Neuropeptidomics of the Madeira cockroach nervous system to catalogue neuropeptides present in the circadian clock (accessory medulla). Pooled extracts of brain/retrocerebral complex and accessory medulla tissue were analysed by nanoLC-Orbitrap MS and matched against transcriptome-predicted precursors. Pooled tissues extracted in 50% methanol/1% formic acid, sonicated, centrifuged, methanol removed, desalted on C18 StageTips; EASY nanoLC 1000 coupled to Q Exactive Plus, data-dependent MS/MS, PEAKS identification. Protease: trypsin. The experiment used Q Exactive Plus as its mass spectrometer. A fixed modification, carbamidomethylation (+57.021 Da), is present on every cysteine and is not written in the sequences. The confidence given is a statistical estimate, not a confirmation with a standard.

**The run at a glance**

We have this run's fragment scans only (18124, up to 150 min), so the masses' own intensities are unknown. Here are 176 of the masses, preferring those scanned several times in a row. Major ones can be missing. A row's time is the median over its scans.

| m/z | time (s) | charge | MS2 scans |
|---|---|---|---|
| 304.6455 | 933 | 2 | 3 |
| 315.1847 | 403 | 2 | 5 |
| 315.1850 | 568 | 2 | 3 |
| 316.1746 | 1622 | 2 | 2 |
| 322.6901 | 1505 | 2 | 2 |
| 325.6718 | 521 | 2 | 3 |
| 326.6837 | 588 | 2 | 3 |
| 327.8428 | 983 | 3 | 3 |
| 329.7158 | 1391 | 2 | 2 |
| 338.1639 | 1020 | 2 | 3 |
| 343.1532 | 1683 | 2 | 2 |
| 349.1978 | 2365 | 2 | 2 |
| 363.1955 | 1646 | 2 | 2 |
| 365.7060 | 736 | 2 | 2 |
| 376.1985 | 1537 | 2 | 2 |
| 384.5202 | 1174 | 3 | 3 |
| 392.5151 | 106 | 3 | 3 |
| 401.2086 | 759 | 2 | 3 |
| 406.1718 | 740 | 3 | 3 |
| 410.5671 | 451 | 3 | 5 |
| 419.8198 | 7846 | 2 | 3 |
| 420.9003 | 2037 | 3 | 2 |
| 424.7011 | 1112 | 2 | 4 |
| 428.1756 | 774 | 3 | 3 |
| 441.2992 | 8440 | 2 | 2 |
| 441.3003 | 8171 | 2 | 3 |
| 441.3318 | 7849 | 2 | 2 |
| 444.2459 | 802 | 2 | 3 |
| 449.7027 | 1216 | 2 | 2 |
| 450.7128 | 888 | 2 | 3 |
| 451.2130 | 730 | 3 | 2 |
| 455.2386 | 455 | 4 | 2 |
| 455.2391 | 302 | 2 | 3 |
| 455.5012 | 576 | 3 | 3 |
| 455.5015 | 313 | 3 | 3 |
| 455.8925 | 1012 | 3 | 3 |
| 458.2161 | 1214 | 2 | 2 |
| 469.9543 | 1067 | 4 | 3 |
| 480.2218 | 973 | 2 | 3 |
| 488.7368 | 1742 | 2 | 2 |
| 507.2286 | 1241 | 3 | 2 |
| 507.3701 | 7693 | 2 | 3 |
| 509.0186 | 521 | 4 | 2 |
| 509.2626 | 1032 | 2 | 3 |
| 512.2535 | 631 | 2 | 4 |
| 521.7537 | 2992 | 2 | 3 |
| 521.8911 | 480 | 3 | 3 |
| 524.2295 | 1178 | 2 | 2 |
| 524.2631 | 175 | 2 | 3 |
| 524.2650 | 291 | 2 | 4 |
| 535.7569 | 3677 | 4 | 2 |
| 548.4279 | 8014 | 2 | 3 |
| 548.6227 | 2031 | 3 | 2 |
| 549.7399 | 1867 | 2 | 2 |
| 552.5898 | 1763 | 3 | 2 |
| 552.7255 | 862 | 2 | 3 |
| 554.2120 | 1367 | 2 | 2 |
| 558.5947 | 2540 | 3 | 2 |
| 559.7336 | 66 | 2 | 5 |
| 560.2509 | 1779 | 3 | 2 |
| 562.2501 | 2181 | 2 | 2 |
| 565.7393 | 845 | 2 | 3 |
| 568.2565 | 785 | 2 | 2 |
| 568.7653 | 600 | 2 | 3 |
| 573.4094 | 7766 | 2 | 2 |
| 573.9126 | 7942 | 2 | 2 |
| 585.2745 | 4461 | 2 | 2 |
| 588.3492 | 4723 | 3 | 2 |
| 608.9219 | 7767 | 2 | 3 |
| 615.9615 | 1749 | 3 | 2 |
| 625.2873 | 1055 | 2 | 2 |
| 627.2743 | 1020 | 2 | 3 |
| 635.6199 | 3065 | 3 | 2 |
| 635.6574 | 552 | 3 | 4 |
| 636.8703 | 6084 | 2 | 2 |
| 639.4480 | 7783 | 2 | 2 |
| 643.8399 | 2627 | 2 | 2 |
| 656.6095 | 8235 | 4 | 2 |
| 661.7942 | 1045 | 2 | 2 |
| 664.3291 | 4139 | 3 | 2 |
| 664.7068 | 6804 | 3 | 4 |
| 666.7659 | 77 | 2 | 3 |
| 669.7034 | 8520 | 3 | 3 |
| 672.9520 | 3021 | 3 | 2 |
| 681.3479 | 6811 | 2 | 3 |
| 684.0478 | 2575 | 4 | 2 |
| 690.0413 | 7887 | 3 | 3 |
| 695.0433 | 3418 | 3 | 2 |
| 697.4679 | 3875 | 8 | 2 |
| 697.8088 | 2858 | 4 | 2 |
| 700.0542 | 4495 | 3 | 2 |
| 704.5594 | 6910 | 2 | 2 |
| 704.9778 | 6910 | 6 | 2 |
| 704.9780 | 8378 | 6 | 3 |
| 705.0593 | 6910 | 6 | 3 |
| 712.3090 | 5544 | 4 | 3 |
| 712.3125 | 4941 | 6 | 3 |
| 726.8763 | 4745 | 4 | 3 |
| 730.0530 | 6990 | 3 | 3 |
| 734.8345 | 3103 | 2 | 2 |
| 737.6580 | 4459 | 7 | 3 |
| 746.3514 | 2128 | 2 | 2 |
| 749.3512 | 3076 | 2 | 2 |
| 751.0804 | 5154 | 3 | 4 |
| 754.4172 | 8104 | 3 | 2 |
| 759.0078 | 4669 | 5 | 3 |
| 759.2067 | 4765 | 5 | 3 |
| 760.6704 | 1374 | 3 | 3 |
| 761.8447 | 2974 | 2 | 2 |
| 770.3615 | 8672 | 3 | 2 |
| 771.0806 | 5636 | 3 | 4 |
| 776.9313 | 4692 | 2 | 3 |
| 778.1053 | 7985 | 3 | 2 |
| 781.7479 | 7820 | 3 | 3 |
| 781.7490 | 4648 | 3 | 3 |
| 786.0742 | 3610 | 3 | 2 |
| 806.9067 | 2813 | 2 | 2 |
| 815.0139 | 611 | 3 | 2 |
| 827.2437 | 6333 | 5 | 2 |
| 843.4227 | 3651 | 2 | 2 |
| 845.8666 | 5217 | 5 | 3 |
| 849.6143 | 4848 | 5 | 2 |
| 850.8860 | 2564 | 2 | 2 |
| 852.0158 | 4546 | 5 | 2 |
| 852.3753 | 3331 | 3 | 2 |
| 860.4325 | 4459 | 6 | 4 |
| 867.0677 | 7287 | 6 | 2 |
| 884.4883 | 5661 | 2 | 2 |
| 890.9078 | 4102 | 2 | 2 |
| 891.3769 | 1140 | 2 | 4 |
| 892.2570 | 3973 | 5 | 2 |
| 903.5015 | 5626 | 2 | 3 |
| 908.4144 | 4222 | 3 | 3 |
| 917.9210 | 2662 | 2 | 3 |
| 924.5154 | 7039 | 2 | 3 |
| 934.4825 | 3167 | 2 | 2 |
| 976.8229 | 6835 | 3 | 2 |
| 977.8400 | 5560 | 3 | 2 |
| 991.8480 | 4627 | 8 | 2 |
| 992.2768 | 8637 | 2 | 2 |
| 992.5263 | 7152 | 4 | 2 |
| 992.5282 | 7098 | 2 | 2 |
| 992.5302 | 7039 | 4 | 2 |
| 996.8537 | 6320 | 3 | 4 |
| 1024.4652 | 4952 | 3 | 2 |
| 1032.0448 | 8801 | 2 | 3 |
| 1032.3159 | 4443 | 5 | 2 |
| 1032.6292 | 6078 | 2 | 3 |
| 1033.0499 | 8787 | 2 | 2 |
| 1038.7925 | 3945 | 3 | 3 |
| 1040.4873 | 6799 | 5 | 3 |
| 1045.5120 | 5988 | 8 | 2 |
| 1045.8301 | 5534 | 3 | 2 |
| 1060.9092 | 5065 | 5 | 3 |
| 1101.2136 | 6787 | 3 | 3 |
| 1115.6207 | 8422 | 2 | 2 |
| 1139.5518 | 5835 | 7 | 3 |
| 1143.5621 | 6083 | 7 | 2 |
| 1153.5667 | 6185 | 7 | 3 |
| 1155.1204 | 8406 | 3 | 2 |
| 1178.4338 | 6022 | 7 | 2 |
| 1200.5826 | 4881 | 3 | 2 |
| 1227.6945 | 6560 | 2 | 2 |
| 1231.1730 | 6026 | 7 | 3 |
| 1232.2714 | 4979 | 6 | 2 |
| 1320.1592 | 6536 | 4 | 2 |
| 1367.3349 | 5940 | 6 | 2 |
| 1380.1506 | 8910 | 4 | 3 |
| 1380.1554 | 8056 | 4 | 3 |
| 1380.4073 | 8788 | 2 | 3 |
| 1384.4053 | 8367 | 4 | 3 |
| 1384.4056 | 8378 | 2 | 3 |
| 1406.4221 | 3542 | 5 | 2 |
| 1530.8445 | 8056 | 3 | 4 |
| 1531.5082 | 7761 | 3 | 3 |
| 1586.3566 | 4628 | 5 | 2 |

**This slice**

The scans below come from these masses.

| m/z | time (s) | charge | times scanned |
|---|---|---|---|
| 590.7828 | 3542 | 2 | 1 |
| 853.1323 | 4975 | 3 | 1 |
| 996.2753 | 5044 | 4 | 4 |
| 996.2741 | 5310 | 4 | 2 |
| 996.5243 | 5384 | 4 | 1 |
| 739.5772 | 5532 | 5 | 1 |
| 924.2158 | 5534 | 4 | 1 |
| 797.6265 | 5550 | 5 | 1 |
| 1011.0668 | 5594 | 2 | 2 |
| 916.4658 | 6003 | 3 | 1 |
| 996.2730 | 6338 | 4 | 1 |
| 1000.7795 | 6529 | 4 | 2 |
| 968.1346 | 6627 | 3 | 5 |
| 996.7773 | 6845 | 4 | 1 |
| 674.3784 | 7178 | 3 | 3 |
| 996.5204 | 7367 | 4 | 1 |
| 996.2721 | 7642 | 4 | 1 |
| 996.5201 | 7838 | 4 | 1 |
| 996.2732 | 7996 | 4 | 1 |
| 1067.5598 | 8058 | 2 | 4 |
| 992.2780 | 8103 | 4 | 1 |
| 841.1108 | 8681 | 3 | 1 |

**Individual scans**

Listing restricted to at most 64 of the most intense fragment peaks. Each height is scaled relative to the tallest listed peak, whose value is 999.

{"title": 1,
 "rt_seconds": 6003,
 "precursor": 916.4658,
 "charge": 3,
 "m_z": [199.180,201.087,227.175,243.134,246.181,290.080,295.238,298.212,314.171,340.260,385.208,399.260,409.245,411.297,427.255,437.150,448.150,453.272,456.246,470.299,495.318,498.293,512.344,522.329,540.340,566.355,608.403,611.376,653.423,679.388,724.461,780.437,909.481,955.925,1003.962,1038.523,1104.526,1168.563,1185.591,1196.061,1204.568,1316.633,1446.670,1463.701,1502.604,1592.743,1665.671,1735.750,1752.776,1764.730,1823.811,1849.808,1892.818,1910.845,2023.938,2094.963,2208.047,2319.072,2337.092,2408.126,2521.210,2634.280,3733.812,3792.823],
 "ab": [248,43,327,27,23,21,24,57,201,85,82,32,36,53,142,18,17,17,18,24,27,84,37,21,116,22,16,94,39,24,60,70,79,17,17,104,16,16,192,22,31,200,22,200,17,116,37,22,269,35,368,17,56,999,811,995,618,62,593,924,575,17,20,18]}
Match: LLIAELAISACEFMFEETRNYVK, confident
Assigned peaks:
- y2, 246.18
- y3, 409.25
- y5, 679.39
- y6, 780.44
- y7, 909.48
- y8, 1038.52
- y9, 1185.59
- y10, 1316.63
- y11, 1463.70
- y12, 1592.74
- y13, 1752.78
- y14, 1823.81
- y15, 1910.85
- y15^2, 955.93
- y16, 2023.94
- y17, 2094.96
- y18, 2208.05
- y18^2, 1104.53
- y19, 2337.09
- y20, 2408.13
- y20^2, 1204.57
- y21, 2521.21
- y22, 2634.28
- b2, 227.18
- b3, 340.26
- b4, 411.30
- b5, 540.34
- b6, 653.42
- b7, 724.46
- y9-17, 1168.56
- y11-17, 1446.67
- y13-17, 1735.75
- y15-18, 1892.82
- y16-17^2, 1003.96
- y19-18, 2319.07
- y20-17^2, 1196.06
- b5-18, 522.33
- a2, 199.18
- a5, 512.34
- int AE, 201.09
- int EL, 243.13
- int CE, 290.08
- int LIA, 298.21
- int IAE, 314.17
- int AELA, 385.21
- int LIAE, 427.26
- int CEF, 437.15
- int SACE, 448.15

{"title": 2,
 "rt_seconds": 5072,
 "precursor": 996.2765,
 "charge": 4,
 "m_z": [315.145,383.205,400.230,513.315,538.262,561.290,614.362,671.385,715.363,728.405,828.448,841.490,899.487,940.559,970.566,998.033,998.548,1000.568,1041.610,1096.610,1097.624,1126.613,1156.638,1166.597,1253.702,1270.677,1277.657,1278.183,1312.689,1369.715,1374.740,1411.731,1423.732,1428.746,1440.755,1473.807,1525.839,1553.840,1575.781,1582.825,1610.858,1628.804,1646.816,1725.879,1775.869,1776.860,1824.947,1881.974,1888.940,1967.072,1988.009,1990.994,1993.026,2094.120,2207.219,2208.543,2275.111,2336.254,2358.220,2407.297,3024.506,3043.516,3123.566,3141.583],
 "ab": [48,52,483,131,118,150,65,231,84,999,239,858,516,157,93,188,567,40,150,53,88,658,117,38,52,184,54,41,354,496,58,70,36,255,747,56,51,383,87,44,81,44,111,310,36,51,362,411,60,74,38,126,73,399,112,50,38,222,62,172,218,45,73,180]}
Match: RHD[Dehydrated]GLPGLAVQWGAIGDVGIVLEAM[Oxidation]GTNDTVIGGTLPQR, probable
Assigned peaks:
- y3, 400.23
- y4, 513.32
- y5, 614.36
- y6, 671.39
- y7, 728.41
- y8, 841.49
- y9, 940.56
- y10, 1041.61
- y11, 1156.64
- y12, 1270.68
- y14, 1428.75
- y15, 1575.78
- y16, 1646.82
- y17, 1775.87
- y18, 1888.94
- y19, 1988.01
- b5, 561.29
- b7, 715.36
- b8, 828.45
- b9, 899.49
- b10, 998.55
- b11, 1126.61
- b12, 1312.69
- b13, 1369.72
- b14, 1440.76
- b15, 1553.84
- b16, 1610.86
- b17, 1725.88
- b18, 1824.95
- b19, 1881.97
- b20^2, 998.03
- b21, 2094.12
- b22, 2207.22
- b23, 2336.25
- b24, 2407.30
- b25^2, 1277.66
- b31, 3141.58
- y3-17, 383.21
- y14-17, 1411.73
- y16-64, 1582.83
- y16-18, 1628.80
- b14-17, 1423.73
- b30-18, 3024.51
- b31-18, 3123.57
- a15, 1525.84
- int QW, 315.15
- y17+i, 1776.86

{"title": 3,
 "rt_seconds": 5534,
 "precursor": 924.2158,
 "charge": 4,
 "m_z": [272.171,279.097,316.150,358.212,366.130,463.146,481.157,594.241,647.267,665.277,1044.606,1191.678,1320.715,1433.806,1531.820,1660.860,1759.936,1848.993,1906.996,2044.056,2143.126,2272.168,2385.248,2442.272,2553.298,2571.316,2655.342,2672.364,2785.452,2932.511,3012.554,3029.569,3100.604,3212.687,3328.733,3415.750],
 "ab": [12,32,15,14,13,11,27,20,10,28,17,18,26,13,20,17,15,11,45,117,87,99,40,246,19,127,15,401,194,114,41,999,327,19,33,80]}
Match: DYSDLAPFITEGLEVHFVEHYRDIFPIAFPR, confident
Assigned peaks:
- y2, 272.17
- y12, 1531.82
- y13, 1660.86
- y14, 1759.94
- y15, 1907.00
- y16, 2044.06
- y17, 2143.13
- y18, 2272.17
- y19, 2385.25
- y20, 2442.27
- y21, 2571.32
- y22, 2672.36
- y23, 2785.45
- y24, 2932.51
- y25, 3029.57
- y26, 3100.60
- y28, 3328.73
- y29, 3415.75
- b2, 279.10
- b3, 366.13
- b4, 481.16
- b5, 594.24
- b6, 665.28
- y21-18, 2553.30
- y22-17, 2655.34
- y25-17, 3012.55
- b4-18, 463.15
- b6-18, 647.27
- int SDL, 316.15
- int PFI, 358.21

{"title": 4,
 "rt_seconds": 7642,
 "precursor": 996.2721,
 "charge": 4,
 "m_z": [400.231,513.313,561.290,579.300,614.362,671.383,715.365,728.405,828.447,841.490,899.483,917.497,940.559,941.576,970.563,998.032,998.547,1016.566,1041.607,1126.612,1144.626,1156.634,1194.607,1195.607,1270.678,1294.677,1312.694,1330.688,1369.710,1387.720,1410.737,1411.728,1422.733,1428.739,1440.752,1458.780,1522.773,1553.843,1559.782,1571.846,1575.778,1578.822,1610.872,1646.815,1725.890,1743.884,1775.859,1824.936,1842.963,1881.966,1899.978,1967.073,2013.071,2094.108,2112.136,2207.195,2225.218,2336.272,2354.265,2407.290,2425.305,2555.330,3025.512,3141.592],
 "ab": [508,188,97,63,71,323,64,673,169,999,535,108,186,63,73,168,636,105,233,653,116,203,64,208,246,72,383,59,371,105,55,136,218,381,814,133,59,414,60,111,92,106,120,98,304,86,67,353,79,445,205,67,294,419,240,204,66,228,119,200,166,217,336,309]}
Match: unknown

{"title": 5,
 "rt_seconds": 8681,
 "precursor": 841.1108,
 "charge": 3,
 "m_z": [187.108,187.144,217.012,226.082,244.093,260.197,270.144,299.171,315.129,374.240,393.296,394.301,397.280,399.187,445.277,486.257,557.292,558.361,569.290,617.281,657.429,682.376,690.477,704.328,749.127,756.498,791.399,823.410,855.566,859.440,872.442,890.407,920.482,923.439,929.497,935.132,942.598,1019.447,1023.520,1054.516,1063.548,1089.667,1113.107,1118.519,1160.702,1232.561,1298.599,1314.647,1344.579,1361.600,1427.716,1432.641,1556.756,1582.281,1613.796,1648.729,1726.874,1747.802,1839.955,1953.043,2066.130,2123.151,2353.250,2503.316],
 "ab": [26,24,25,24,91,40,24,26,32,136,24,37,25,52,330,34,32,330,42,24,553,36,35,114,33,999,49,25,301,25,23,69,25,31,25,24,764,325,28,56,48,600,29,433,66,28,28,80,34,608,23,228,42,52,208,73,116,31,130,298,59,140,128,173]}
Match: KEDIAM[Oxidation]WEVNEAFSVVVLANIK, confident
Assigned peaks:
- y2, 260.20
- y3, 374.24
- y4, 445.28
- y5, 558.36
- y6, 657.43
- y7, 756.50
- y8, 855.57
- y9, 942.60
- y10, 1089.67
- y11, 1160.70
- b4, 486.26
- b5, 557.29
- b6, 704.33
- b7, 890.41
- b8, 1019.45
- b9, 1118.52
- b10, 1232.56
- b11, 1361.60
- b12, 1432.64
- b5-18^2, 270.14
- b9-64, 1054.52
- b11-17, 1344.58
- b14-18, 1648.73
- b15-18, 1747.80
- int SV, 187.11
- int NE-18, 226.08
- int NE, 244.09
- int LAN, 299.17
- int NEA, 315.13

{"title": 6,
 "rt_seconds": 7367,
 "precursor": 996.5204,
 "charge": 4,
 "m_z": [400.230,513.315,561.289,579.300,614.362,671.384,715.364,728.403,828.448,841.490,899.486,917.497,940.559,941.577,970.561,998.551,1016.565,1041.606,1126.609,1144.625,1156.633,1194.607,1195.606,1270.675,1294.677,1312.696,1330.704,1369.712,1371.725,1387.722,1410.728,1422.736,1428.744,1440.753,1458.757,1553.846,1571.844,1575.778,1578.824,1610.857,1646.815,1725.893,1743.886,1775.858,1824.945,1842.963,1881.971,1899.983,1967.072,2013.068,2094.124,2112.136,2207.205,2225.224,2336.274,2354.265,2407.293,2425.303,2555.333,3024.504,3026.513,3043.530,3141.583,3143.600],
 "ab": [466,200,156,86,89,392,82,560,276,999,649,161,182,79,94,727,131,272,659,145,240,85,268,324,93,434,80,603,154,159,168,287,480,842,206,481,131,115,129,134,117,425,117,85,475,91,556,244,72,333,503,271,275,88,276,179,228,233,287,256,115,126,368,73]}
Match: unassigned

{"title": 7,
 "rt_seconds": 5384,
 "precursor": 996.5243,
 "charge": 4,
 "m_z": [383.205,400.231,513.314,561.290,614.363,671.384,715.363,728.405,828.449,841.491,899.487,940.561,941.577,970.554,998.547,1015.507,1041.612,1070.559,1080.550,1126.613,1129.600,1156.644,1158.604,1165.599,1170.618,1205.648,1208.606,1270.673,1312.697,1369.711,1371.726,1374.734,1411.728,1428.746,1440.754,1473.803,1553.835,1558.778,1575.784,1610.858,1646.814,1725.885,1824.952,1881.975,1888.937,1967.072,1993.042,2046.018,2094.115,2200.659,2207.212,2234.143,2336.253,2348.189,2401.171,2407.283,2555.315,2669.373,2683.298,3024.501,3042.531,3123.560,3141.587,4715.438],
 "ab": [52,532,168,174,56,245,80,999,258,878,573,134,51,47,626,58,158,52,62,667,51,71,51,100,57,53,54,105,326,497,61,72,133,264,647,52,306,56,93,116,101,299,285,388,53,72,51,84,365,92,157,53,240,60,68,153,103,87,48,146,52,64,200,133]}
Match: unassigned

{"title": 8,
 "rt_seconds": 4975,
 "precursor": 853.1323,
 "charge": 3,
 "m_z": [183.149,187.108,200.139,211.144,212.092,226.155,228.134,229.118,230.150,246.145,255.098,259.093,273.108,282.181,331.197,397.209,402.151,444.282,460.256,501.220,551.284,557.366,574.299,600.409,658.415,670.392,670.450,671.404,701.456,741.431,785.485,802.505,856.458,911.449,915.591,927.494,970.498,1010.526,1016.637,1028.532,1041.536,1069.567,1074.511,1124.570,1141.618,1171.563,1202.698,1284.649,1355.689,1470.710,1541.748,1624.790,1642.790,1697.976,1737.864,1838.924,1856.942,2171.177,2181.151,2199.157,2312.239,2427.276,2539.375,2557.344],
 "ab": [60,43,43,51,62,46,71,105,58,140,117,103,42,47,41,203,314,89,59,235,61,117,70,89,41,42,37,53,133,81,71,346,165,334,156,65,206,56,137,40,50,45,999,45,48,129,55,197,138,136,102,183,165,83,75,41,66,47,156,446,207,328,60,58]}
Match: no reliable match

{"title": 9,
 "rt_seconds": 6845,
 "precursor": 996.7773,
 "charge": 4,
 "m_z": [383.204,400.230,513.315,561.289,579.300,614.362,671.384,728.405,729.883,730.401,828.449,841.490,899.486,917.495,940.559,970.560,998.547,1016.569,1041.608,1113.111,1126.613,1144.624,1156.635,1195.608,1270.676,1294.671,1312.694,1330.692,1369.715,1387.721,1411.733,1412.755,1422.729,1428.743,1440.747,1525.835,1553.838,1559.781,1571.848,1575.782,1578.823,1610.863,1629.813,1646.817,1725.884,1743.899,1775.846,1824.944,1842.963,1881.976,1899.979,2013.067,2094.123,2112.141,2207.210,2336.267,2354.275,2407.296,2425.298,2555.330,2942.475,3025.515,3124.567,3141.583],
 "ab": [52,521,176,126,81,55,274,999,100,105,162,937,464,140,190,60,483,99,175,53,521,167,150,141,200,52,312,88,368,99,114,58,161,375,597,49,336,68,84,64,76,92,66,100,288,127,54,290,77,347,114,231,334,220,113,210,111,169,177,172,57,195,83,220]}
Relative to scan 2, this peptide measures about 2.00 Da heavier. Recurring here: scan 2's y6, y7, y8, y9, y10, y11, y12 and y14.
Match: RHDGLPGLAVQWGAIGDVGIVLEAMGTNDTVIGGTLPQR, probable; HRDGLPGLAVQWGAIGDVGIVLEAMGTNDTVIGGTLPQR, unlikely
The order of two neighbouring residues is in doubt.
Assigned peaks, taking the likeliest candidate:
- y3, 400.23
- y4, 513.32
- y5, 614.36
- y6, 671.38
- y7, 728.41
- y8, 841.49
- y9, 940.56
- y10, 1041.61
- y11, 1156.64
- y12, 1270.68
- y14, 1428.74
- y15, 1559.78
- b5, 579.30
- b9, 917.50
- b10, 1016.57
- b11, 1144.62
- b12, 1330.69
- b13, 1387.72
- b14^2, 729.88
- b15, 1571.85
- b17, 1743.90
- b18, 1842.96
- b19, 1899.98
- b20, 2013.07
- b21, 2112.14
- b22^2, 1113.11
- b23, 2354.28
- b24, 2425.30
- y3-17, 383.20
- b5-18, 561.29
- b8-18, 828.45
- b9-18, 899.49
- b10-18, 998.55
- b11-18, 1126.61
- b12-18, 1312.69
- b13-18, 1369.72
- b14-18, 1440.75
- b15-18, 1553.84
- b16-18, 1610.86
- b17-18, 1725.88
- b18-18, 1824.94
- b19-18, 1881.98
- b21-18, 2094.12
- b22-18, 2207.21
- b23-18, 2336.27
- b24-18, 2407.30

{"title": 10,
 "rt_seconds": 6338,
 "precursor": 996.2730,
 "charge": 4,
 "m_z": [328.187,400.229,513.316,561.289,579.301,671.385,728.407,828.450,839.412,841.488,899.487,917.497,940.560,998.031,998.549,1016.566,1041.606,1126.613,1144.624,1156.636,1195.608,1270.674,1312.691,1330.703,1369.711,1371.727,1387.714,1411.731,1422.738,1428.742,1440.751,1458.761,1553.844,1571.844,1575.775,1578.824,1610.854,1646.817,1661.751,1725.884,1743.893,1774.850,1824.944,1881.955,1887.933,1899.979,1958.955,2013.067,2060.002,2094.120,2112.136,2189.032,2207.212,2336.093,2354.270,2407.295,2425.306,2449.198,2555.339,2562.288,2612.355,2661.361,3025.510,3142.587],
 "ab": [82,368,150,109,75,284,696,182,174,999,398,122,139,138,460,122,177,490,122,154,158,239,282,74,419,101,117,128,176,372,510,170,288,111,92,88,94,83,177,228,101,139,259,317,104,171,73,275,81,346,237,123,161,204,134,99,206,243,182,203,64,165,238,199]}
Match: unassigned

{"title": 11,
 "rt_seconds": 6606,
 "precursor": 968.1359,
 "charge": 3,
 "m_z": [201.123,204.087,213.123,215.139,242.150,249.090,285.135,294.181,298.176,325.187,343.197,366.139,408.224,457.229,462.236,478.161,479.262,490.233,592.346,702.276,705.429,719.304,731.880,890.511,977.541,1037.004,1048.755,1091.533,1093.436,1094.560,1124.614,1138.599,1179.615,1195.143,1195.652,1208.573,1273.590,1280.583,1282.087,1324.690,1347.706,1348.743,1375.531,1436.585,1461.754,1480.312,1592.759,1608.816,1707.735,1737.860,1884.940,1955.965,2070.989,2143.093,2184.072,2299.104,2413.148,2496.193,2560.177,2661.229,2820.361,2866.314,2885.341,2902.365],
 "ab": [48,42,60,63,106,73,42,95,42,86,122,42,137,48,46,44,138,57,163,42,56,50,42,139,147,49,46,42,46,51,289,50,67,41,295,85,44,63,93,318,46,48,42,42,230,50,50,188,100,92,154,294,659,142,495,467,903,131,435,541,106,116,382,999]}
Match: AGLTM[Oxidation]NDIDAFEFHEAFSGQILANFK, confident
Assigned peaks:
- y2, 294.18
- y3, 408.22
- y4, 479.26
- y5, 592.35
- y6, 705.43
- y8, 890.51
- y9, 977.54
- y10, 1124.61
- y11, 1195.65
- y12, 1324.69
- y13, 1461.75
- y14, 1608.82
- y15, 1737.86
- y16, 1884.94
- y17, 1955.97
- y18, 2070.99
- y19, 2184.07
- y20, 2299.10
- y21, 2413.15
- y22, 2560.18
- y22^2, 1280.58
- y23, 2661.23
- b3, 242.15
- b4, 343.20
- b5, 490.23
- b7, 719.30
- b15, 1707.74
- y4-17, 462.24
- y22-64, 2496.19
- b4-18, 325.19
- b7-17, 702.28
- prec, 2902.37
- int LT, 215.14
- int TM[Oxidation], 249.09
- int FH, 285.14
- int TM[Oxidation]ND, 478.16

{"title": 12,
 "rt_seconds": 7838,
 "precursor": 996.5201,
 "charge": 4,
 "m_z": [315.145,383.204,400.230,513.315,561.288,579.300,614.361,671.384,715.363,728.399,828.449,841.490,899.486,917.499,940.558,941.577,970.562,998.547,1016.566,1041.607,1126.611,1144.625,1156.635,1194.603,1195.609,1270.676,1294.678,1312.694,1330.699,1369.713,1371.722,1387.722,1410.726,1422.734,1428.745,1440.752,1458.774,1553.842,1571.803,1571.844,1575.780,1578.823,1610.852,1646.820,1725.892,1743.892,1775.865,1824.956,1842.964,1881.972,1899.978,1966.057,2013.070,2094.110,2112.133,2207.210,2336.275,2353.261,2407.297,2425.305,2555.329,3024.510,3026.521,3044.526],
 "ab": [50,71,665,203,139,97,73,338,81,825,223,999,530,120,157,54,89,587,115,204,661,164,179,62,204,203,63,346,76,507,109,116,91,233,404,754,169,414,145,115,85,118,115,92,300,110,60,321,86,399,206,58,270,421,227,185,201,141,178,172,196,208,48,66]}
Match: no reliable match

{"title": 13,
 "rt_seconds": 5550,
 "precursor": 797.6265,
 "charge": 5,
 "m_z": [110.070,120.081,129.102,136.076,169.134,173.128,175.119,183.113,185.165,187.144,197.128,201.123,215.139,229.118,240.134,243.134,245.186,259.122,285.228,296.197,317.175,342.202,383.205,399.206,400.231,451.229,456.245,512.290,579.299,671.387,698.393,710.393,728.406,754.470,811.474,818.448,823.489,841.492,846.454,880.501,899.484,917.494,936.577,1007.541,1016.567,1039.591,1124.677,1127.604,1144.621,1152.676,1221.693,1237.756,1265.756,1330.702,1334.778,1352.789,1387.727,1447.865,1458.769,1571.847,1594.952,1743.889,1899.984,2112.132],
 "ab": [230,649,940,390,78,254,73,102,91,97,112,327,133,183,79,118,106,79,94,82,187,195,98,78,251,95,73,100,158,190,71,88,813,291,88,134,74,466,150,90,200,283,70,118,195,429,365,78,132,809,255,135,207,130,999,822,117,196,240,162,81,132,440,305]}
The same neutral mass as scan 9, in a different charge state, but 22 min earlier. The peaks in common include scan 9's b15, b17, b19, b21, y3, y6, y7 and y8.
Match: RHDGLPGLAVQWGAIGDVGIVLEAMGTNDTVIGGTLPQR, probable
Assigned peaks:
- y1, 175.12
- y3, 400.23
- y6, 671.39
- y7, 728.41
- y8, 841.49
- b5, 579.30
- b8, 846.45
- b9, 917.49
- b10, 1016.57
- b11, 1144.62
- b12, 1330.70
- b13, 1387.73
- b14, 1458.77
- b15, 1571.85
- b17, 1743.89
- b19, 1899.98
- b21, 2112.13
- y3-17, 383.21
- y7-18, 710.39
- y8-18, 823.49
- b9-18, 899.48
- b11-17, 1127.60
- int VLE, 342.20
- Imm-H, 110.07

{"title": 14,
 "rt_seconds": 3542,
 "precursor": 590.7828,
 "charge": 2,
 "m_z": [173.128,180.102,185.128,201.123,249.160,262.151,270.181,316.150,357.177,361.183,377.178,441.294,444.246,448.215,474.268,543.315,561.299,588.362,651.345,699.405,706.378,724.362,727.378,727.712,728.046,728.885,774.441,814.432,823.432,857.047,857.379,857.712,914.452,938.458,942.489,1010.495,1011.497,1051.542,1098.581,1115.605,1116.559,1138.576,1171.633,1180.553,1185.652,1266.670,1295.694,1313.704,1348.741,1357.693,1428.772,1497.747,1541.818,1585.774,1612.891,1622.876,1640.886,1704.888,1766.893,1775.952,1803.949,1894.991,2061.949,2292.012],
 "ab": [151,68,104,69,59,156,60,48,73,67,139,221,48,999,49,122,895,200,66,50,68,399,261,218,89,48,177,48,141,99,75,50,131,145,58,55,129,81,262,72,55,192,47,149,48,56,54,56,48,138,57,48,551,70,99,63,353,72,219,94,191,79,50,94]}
Match: none found

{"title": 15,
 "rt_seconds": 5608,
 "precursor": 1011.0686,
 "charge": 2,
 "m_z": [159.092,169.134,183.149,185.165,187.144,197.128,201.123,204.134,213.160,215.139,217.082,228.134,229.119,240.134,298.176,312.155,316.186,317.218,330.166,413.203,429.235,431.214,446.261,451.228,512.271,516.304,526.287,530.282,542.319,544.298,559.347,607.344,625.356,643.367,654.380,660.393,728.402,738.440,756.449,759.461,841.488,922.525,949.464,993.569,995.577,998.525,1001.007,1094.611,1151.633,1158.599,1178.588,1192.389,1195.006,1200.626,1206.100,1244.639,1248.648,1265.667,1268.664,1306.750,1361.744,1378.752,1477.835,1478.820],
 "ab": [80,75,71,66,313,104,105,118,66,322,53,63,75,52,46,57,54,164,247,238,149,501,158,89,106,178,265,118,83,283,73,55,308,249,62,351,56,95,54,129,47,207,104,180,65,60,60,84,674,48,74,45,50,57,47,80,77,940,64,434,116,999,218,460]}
Match: TITDIVLNGTAYVTLEIGK, confident
Assigned peaks:
- y2, 204.13
- y3, 317.22
- y4, 446.26
- y5, 559.35
- y6, 660.39
- y7, 759.46
- y8, 922.53
- y9, 993.57
- y10, 1094.61
- y11, 1151.63
- y12, 1265.67
- y13, 1378.75
- y14, 1477.84
- b2, 215.14
- b3, 316.19
- b4, 431.21
- b5, 544.30
- b6, 643.37
- b7, 756.45
- b13, 1361.74
- y4-17, 429.24
- y5-17, 542.32
- y12-17, 1248.65
- b2-18, 197.13
- b3-18, 298.18
- b4-18, 413.20
- b5-18, 526.29
- b6-18, 625.36
- b7-18, 738.44
- a2, 187.14
- a5, 516.30
- int IV-28, 185.17
- int VT, 201.12
- int IV, 213.16
- int TD, 217.08
- int LN, 228.13
- int DI, 229.12
- int ITD-18, 312.16
- int ITD, 330.17

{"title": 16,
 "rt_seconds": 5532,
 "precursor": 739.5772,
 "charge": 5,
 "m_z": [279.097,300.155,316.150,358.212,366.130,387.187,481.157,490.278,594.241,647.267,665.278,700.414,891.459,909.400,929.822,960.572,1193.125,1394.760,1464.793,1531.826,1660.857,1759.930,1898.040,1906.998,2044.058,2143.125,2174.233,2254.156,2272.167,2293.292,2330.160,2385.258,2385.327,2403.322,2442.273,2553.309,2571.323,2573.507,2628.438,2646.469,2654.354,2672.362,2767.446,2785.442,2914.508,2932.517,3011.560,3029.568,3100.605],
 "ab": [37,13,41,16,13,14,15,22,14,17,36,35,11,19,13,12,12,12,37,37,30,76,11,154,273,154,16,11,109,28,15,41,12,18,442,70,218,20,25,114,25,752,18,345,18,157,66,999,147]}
The same neutral mass as scan 3, in a different charge state and at about the same time. Recurring here: that scan's y19, y20, y21, y22, y23, y24, y25 and y26.
Match: DYSDLAPFITEGLEVHFVEHYRDIFPIAFPR, confident
Assigned peaks:
- y4, 490.28
- y6, 700.41
- y8, 960.57
- y11, 1394.76
- y12, 1531.83
- y13, 1660.86
- y14, 1759.93
- y15, 1907.00
- y16, 2044.06
- y17, 2143.13
- y18, 2272.17
- y19, 2385.26
- y19^2, 1193.13
- y20, 2442.27
- y21, 2571.32
- y22, 2672.36
- y22^3, 891.46
- y23, 2785.44
- y24, 2932.52
- y25, 3029.57
- y26, 3100.61
- b2, 279.10
- b3, 366.13
- b4, 481.16
- b5, 594.24
- b6, 665.28
- b8, 909.40
- y18-18, 2254.16
- y21-18, 2553.31
- y22-18, 2654.35
- y23-18, 2767.45
- y24-18, 2914.51
- y25-18, 3011.56
- b6-18, 647.27
- int DLA, 300.16
- int SDL, 316.15
- int PFI, 358.21
- int SDLA, 387.19

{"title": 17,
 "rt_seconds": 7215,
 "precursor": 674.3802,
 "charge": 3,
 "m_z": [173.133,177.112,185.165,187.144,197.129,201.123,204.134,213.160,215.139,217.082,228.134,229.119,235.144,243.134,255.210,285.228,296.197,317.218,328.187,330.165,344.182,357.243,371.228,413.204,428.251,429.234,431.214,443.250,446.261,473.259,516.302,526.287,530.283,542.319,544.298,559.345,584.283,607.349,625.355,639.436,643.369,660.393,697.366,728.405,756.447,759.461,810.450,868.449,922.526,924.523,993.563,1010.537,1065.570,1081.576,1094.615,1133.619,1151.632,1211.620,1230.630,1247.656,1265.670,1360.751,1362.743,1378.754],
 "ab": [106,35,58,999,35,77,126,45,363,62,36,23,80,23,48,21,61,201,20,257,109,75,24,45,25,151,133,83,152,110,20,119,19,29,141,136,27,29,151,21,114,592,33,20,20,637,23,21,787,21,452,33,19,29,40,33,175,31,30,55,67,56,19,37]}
Same neutral mass as scan 15, in a different charge state, but 27 min later. Recurring here: that scan's y6, y7, y8, y9, y10, y11, y12 and y13.
Match: TITDIVLNGTAYVTLEIGK, confident
Assigned peaks:
- y2, 204.13
- y3, 317.22
- y4, 446.26
- y5, 559.35
- y6, 660.39
- y7, 759.46
- y8, 922.53
- y9, 993.56
- y10, 1094.62
- y11, 1151.63
- y12, 1265.67
- y13, 1378.75
- b2, 215.14
- b4, 431.21
- b5, 544.30
- b6, 643.37
- b7, 756.45
- y4-18, 428.25
- y4-17, 429.23
- y5-17, 542.32
- y7-18^2, 371.23
- y11-18, 1133.62
- y12-18, 1247.66
- y13-18, 1360.75
- b2-18, 197.13
- b4-18, 413.20
- b5-18, 526.29
- b6-18, 625.36
- a2, 187.14
- a5, 516.30
- int IV-28, 185.17
- int VT, 201.12
- int IV, 213.16
- int TD, 217.08
- int LN, 228.13
- int DI, 229.12
- int LE, 243.13
- int DIV, 328.19
- int ITD, 330.17
- int TLE, 344.18
- int ITDI, 443.25

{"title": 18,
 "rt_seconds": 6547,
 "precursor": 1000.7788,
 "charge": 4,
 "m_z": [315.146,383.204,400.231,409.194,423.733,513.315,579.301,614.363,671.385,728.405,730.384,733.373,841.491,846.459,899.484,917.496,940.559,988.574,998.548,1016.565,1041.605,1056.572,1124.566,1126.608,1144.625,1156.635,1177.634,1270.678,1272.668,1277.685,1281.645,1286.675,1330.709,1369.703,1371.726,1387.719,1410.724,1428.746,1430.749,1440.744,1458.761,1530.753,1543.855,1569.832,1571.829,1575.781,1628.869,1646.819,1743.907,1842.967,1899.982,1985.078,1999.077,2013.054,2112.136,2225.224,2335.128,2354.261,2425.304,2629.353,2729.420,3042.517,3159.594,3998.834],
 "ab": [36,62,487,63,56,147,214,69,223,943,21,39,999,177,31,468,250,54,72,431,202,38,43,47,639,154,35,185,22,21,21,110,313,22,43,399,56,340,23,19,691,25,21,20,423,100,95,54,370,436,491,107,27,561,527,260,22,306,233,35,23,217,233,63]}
Relative to scan 13, this peptide measures about 15.99 Da heavier. The peaks in common include that scan's b14, b17, b19, b21, y3, y6, y7 and y8.
Match: RHDGLPGLAVQWGAIGDVGIVLEAM[Oxidation]GTNDTVIGGTLPQR, confident
Assigned peaks:
- y3, 400.23
- y4, 513.32
- y5, 614.36
- y6, 671.39
- y7, 728.41
- y8, 841.49
- y9, 940.56
- y10, 1041.61
- y11, 1156.64
- y12, 1270.68
- y13, 1371.73
- y14, 1428.75
- y15, 1575.78
- y16, 1646.82
- b3, 409.19
- b5, 579.30
- b7, 733.37
- b8, 846.46
- b8^2, 423.73
- b9, 917.50
- b10, 1016.57
- b11, 1144.63
- b12, 1330.71
- b13, 1387.72
- b14, 1458.76
- b16, 1628.87
- b17, 1743.91
- b18, 1842.97
- b19, 1899.98
- b20, 2013.05
- b21, 2112.14
- b21^2, 1056.57
- b22, 2225.22
- b23, 2354.26
- b23^2, 1177.63
- b24, 2425.30
- b25^2, 1286.68
- b26, 2629.35
- b30^2, 1530.75
- b31, 3159.59
- y3-17, 383.20
- y14-18, 1410.72
- b9-18, 899.48
- b10-18, 998.55
- b11-18, 1126.61
- b13-18, 1369.70
- b14-18, 1440.74
- b30-18, 3042.52
- a10, 988.57
- a20, 1985.08
- int QW, 315.15

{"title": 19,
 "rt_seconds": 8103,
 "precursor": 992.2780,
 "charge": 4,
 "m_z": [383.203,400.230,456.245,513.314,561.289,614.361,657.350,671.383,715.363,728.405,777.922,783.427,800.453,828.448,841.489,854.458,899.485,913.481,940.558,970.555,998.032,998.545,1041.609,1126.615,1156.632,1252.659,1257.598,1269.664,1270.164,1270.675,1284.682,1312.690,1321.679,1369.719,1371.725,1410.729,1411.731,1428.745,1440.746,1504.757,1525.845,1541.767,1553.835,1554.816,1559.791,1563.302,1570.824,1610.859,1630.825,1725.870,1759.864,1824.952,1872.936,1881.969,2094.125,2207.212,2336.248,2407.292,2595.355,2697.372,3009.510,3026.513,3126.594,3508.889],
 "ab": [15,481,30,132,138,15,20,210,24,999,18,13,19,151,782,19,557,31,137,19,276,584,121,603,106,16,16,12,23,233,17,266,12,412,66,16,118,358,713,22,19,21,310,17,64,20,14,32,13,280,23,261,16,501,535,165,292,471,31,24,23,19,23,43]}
Compared with scan 2, the neutral mass is about 15.99 Da lighter. Recurring here: that scan's y6, y7, y8, y9, y10, y11, y12 and y14. Moved by the same mass, divided by the ion's charge: scan 2's b25^2 to 1269.66, y15 to 1559.79, y16 to 1630.83, y17 to 1759.86, y18 to 1872.94.
Match: RHD[Dehydrated]GLPGLAVQWGAIGDVGIVLEAMGTNDTVIGGTLPQR, probable
Assigned peaks:
- y3, 400.23
- y4, 513.31
- y5, 614.36
- y6, 671.38
- y7, 728.41
- y8, 841.49
- y9, 940.56
- y10, 1041.61
- y11, 1156.63
- y12, 1270.68
- y13, 1371.73
- y14, 1428.75
- y15, 1559.79
- y16, 1630.83
- y17, 1759.86
- y18, 1872.94
- b5, 561.29
- b7, 715.36
- b8, 828.45
- b9, 899.49
- b10, 998.55
- b11, 1126.62
- b12, 1312.69
- b13, 1369.72
- b14, 1440.75
- b15, 1553.84
- b16, 1610.86
- b17, 1725.87
- b18, 1824.95
- b19, 1881.97
- b20^2, 998.03
- b21, 2094.13
- b22, 2207.21
- b23, 2336.25
- b24, 2407.29
- b25^2, 1269.66
- b26, 2595.36
- b30, 3026.51
- b31^2, 1563.30
- y3-17, 383.20
- y12-18, 1252.66
- y14-18, 1410.73
- y15-18, 1541.77
- b30-17, 3009.51
- b30-18^2, 1504.76
- a8, 800.45
- a10, 970.56
- a15, 1525.85
- b25^2+i, 1270.16

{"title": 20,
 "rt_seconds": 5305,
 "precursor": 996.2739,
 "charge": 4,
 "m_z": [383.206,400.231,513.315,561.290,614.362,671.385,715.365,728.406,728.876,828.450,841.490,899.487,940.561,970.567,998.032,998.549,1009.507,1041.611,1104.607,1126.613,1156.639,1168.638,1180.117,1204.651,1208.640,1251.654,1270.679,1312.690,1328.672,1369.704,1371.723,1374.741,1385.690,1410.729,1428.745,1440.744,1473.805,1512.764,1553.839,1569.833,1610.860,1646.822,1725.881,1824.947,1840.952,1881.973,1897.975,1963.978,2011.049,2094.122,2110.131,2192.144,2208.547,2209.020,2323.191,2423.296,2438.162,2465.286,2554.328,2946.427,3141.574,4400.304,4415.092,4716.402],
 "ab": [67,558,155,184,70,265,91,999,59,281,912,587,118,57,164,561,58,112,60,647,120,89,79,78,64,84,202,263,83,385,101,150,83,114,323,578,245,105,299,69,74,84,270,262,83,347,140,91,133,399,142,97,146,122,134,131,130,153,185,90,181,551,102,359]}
The same precursor as scan 2, but 4 min later. The peaks in common include scan 2's y7, y8, y9, y10, y11, y12, y14 and y16.
Match: RHD[Dehydrated]GLPGLAVQWGAIGDVGIVLEAM[Oxidation]GTNDTVIGGTLPQR, likely
Assigned peaks:
- y3, 400.23
- y4, 513.32
- y5, 614.36
- y6, 671.39
- y7, 728.41
- y8, 841.49
- y9, 940.56
- y10, 1041.61
- y11, 1156.64
- y12, 1270.68
- y13, 1371.72
- y14, 1428.75
- y16, 1646.82
- b5, 561.29
- b7, 715.37
- b8, 828.45
- b9, 899.49
- b10, 998.55
- b11, 1126.61
- b12, 1312.69
- b13, 1369.70
- b14, 1440.74
- b15, 1553.84
- b16, 1610.86
- b17, 1725.88
- b18, 1824.95
- b19, 1881.97
- b20^2, 998.03
- b21, 2094.12
- b23^2, 1168.64
- b25, 2554.33
- b31, 3141.57
- y3-17, 383.21
- y14-18, 1410.73
- b30-18^2, 1512.76

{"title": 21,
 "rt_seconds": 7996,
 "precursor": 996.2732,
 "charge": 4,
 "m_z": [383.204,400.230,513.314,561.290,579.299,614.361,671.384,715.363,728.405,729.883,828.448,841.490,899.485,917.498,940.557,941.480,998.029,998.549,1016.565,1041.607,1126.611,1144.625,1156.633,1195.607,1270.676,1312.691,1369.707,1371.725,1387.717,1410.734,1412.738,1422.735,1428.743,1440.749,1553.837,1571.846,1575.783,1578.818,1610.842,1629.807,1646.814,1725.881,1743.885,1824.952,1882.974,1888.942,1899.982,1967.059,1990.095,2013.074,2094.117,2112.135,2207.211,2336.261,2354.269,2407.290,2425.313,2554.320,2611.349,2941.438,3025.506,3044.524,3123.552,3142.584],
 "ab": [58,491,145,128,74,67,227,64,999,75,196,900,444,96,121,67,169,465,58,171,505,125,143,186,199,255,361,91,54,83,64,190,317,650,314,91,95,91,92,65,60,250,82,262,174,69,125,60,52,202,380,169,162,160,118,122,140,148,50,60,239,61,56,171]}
Same precursor as scan 2, but 49 min later. Recurring here: that scan's y9, y10, y11, y12, y14, y15, y16 and y18.
Match: RHD[Dehydrated]GLPGLAVQWGAIGDVGIVLEAM[Oxidation]GTNDTVIGGTLPQR, likely
Assigned peaks:
- y3, 400.23
- y4, 513.31
- y5, 614.36
- y6, 671.38
- y7, 728.41
- y8, 841.49
- y9, 940.56
- y10, 1041.61
- y11, 1156.63
- y12, 1270.68
- y13, 1371.73
- y14, 1428.74
- y15, 1575.78
- y16, 1646.81
- y18, 1888.94
- b5, 561.29
- b7, 715.36
- b8, 828.45
- b9, 899.49
- b10, 998.55
- b11, 1126.61
- b12, 1312.69
- b13, 1369.71
- b14, 1440.75
- b15, 1553.84
- b16, 1610.84
- b17, 1725.88
- b18, 1824.95
- b20^2, 998.03
- b21, 2094.12
- b22, 2207.21
- b23, 2336.26
- b24, 2407.29
- b25, 2554.32
- b26, 2611.35
- b29, 2941.44
- y3-17, 383.20
- y14-18, 1410.73
- b14-18, 1422.74
- b30-17, 3025.51
- b31-18, 3123.55

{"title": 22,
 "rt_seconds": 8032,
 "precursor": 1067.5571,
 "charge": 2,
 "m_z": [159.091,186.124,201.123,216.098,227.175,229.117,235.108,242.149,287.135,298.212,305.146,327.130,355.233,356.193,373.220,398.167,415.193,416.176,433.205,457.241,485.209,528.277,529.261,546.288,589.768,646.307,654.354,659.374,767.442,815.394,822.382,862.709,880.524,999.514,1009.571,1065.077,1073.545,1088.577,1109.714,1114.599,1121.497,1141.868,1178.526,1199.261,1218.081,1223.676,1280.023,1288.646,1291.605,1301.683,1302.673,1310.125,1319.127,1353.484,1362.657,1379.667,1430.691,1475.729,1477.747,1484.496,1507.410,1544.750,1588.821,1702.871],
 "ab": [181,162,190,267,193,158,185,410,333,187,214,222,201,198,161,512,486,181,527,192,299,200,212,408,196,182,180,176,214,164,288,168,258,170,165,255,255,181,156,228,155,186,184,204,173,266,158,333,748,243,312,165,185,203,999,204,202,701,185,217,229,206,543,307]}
Match: YAVGSACIGGGQGIALIIQNTA, probable
Assigned peaks:
- y3, 305.15
- y4, 433.21
- y5, 546.29
- y6, 659.37
- b2, 235.11
- b8, 822.38
- b12, 1121.50
- b13, 1178.53
- b14, 1291.61
- b15, 1362.66
- b16, 1475.73
- b17, 1588.82
- y3-18, 287.14
- y4-18, 415.19
- y4-17, 416.18
- y5-18, 528.28
- y5-17, 529.26
- int GSA, 216.10
- int GIA, 242.15
- int IAL, 298.21
- int IIQ, 355.23
- int IQN, 356.19
- int IQNT, 457.24

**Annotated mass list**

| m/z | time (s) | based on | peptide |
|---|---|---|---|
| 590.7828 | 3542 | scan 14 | not assigned |
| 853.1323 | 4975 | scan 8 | not assigned |
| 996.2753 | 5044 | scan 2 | RHD[Dehydrated]GLPGLAVQWGAIGDVGIVLEAM[Oxidation]GTNDTVIGGTLPQR |
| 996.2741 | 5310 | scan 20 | RHD[Dehydrated]GLPGLAVQWGAIGDVGIVLEAM[Oxidation]GTNDTVIGGTLPQR (uncertain) |
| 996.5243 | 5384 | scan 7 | not assigned |
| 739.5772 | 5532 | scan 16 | DYSDLAPFITEGLEVHFVEHYRDIFPIAFPR |
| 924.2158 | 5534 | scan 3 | DYSDLAPFITEGLEVHFVEHYRDIFPIAFPR |
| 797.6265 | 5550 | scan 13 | RHDGLPGLAVQWGAIGDVGIVLEAMGTNDTVIGGTLPQR |
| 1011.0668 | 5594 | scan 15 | TITDIVLNGTAYVTLEIGK |
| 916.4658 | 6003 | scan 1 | LLIAELAISACEFMFEETRNYVK |
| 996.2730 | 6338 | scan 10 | not assigned |
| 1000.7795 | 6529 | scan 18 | RHDGLPGLAVQWGAIGDVGIVLEAM[Oxidation]GTNDTVIGGTLPQR |
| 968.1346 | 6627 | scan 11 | AGLTM[Oxidation]NDIDAFEFHEAFSGQILANFK |
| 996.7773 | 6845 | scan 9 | RHDGLPGLAVQWGAIGDVGIVLEAMGTNDTVIGGTLPQR |
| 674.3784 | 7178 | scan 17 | TITDIVLNGTAYVTLEIGK |
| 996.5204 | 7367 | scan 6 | not assigned |
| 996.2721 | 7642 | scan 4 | not assigned |
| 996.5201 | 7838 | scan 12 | not assigned |
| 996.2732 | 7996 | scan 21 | RHD[Dehydrated]GLPGLAVQWGAIGDVGIVLEAM[Oxidation]GTNDTVIGGTLPQR (uncertain) |
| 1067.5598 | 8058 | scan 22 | YAVGSACIGGGQGIALIIQNTA |
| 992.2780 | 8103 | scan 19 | RHD[Dehydrated]GLPGLAVQWGAIGDVGIVLEAMGTNDTVIGGTLPQR |
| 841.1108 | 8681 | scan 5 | KEDIAM[Oxidation]WEVNEAFSVVVLANIK |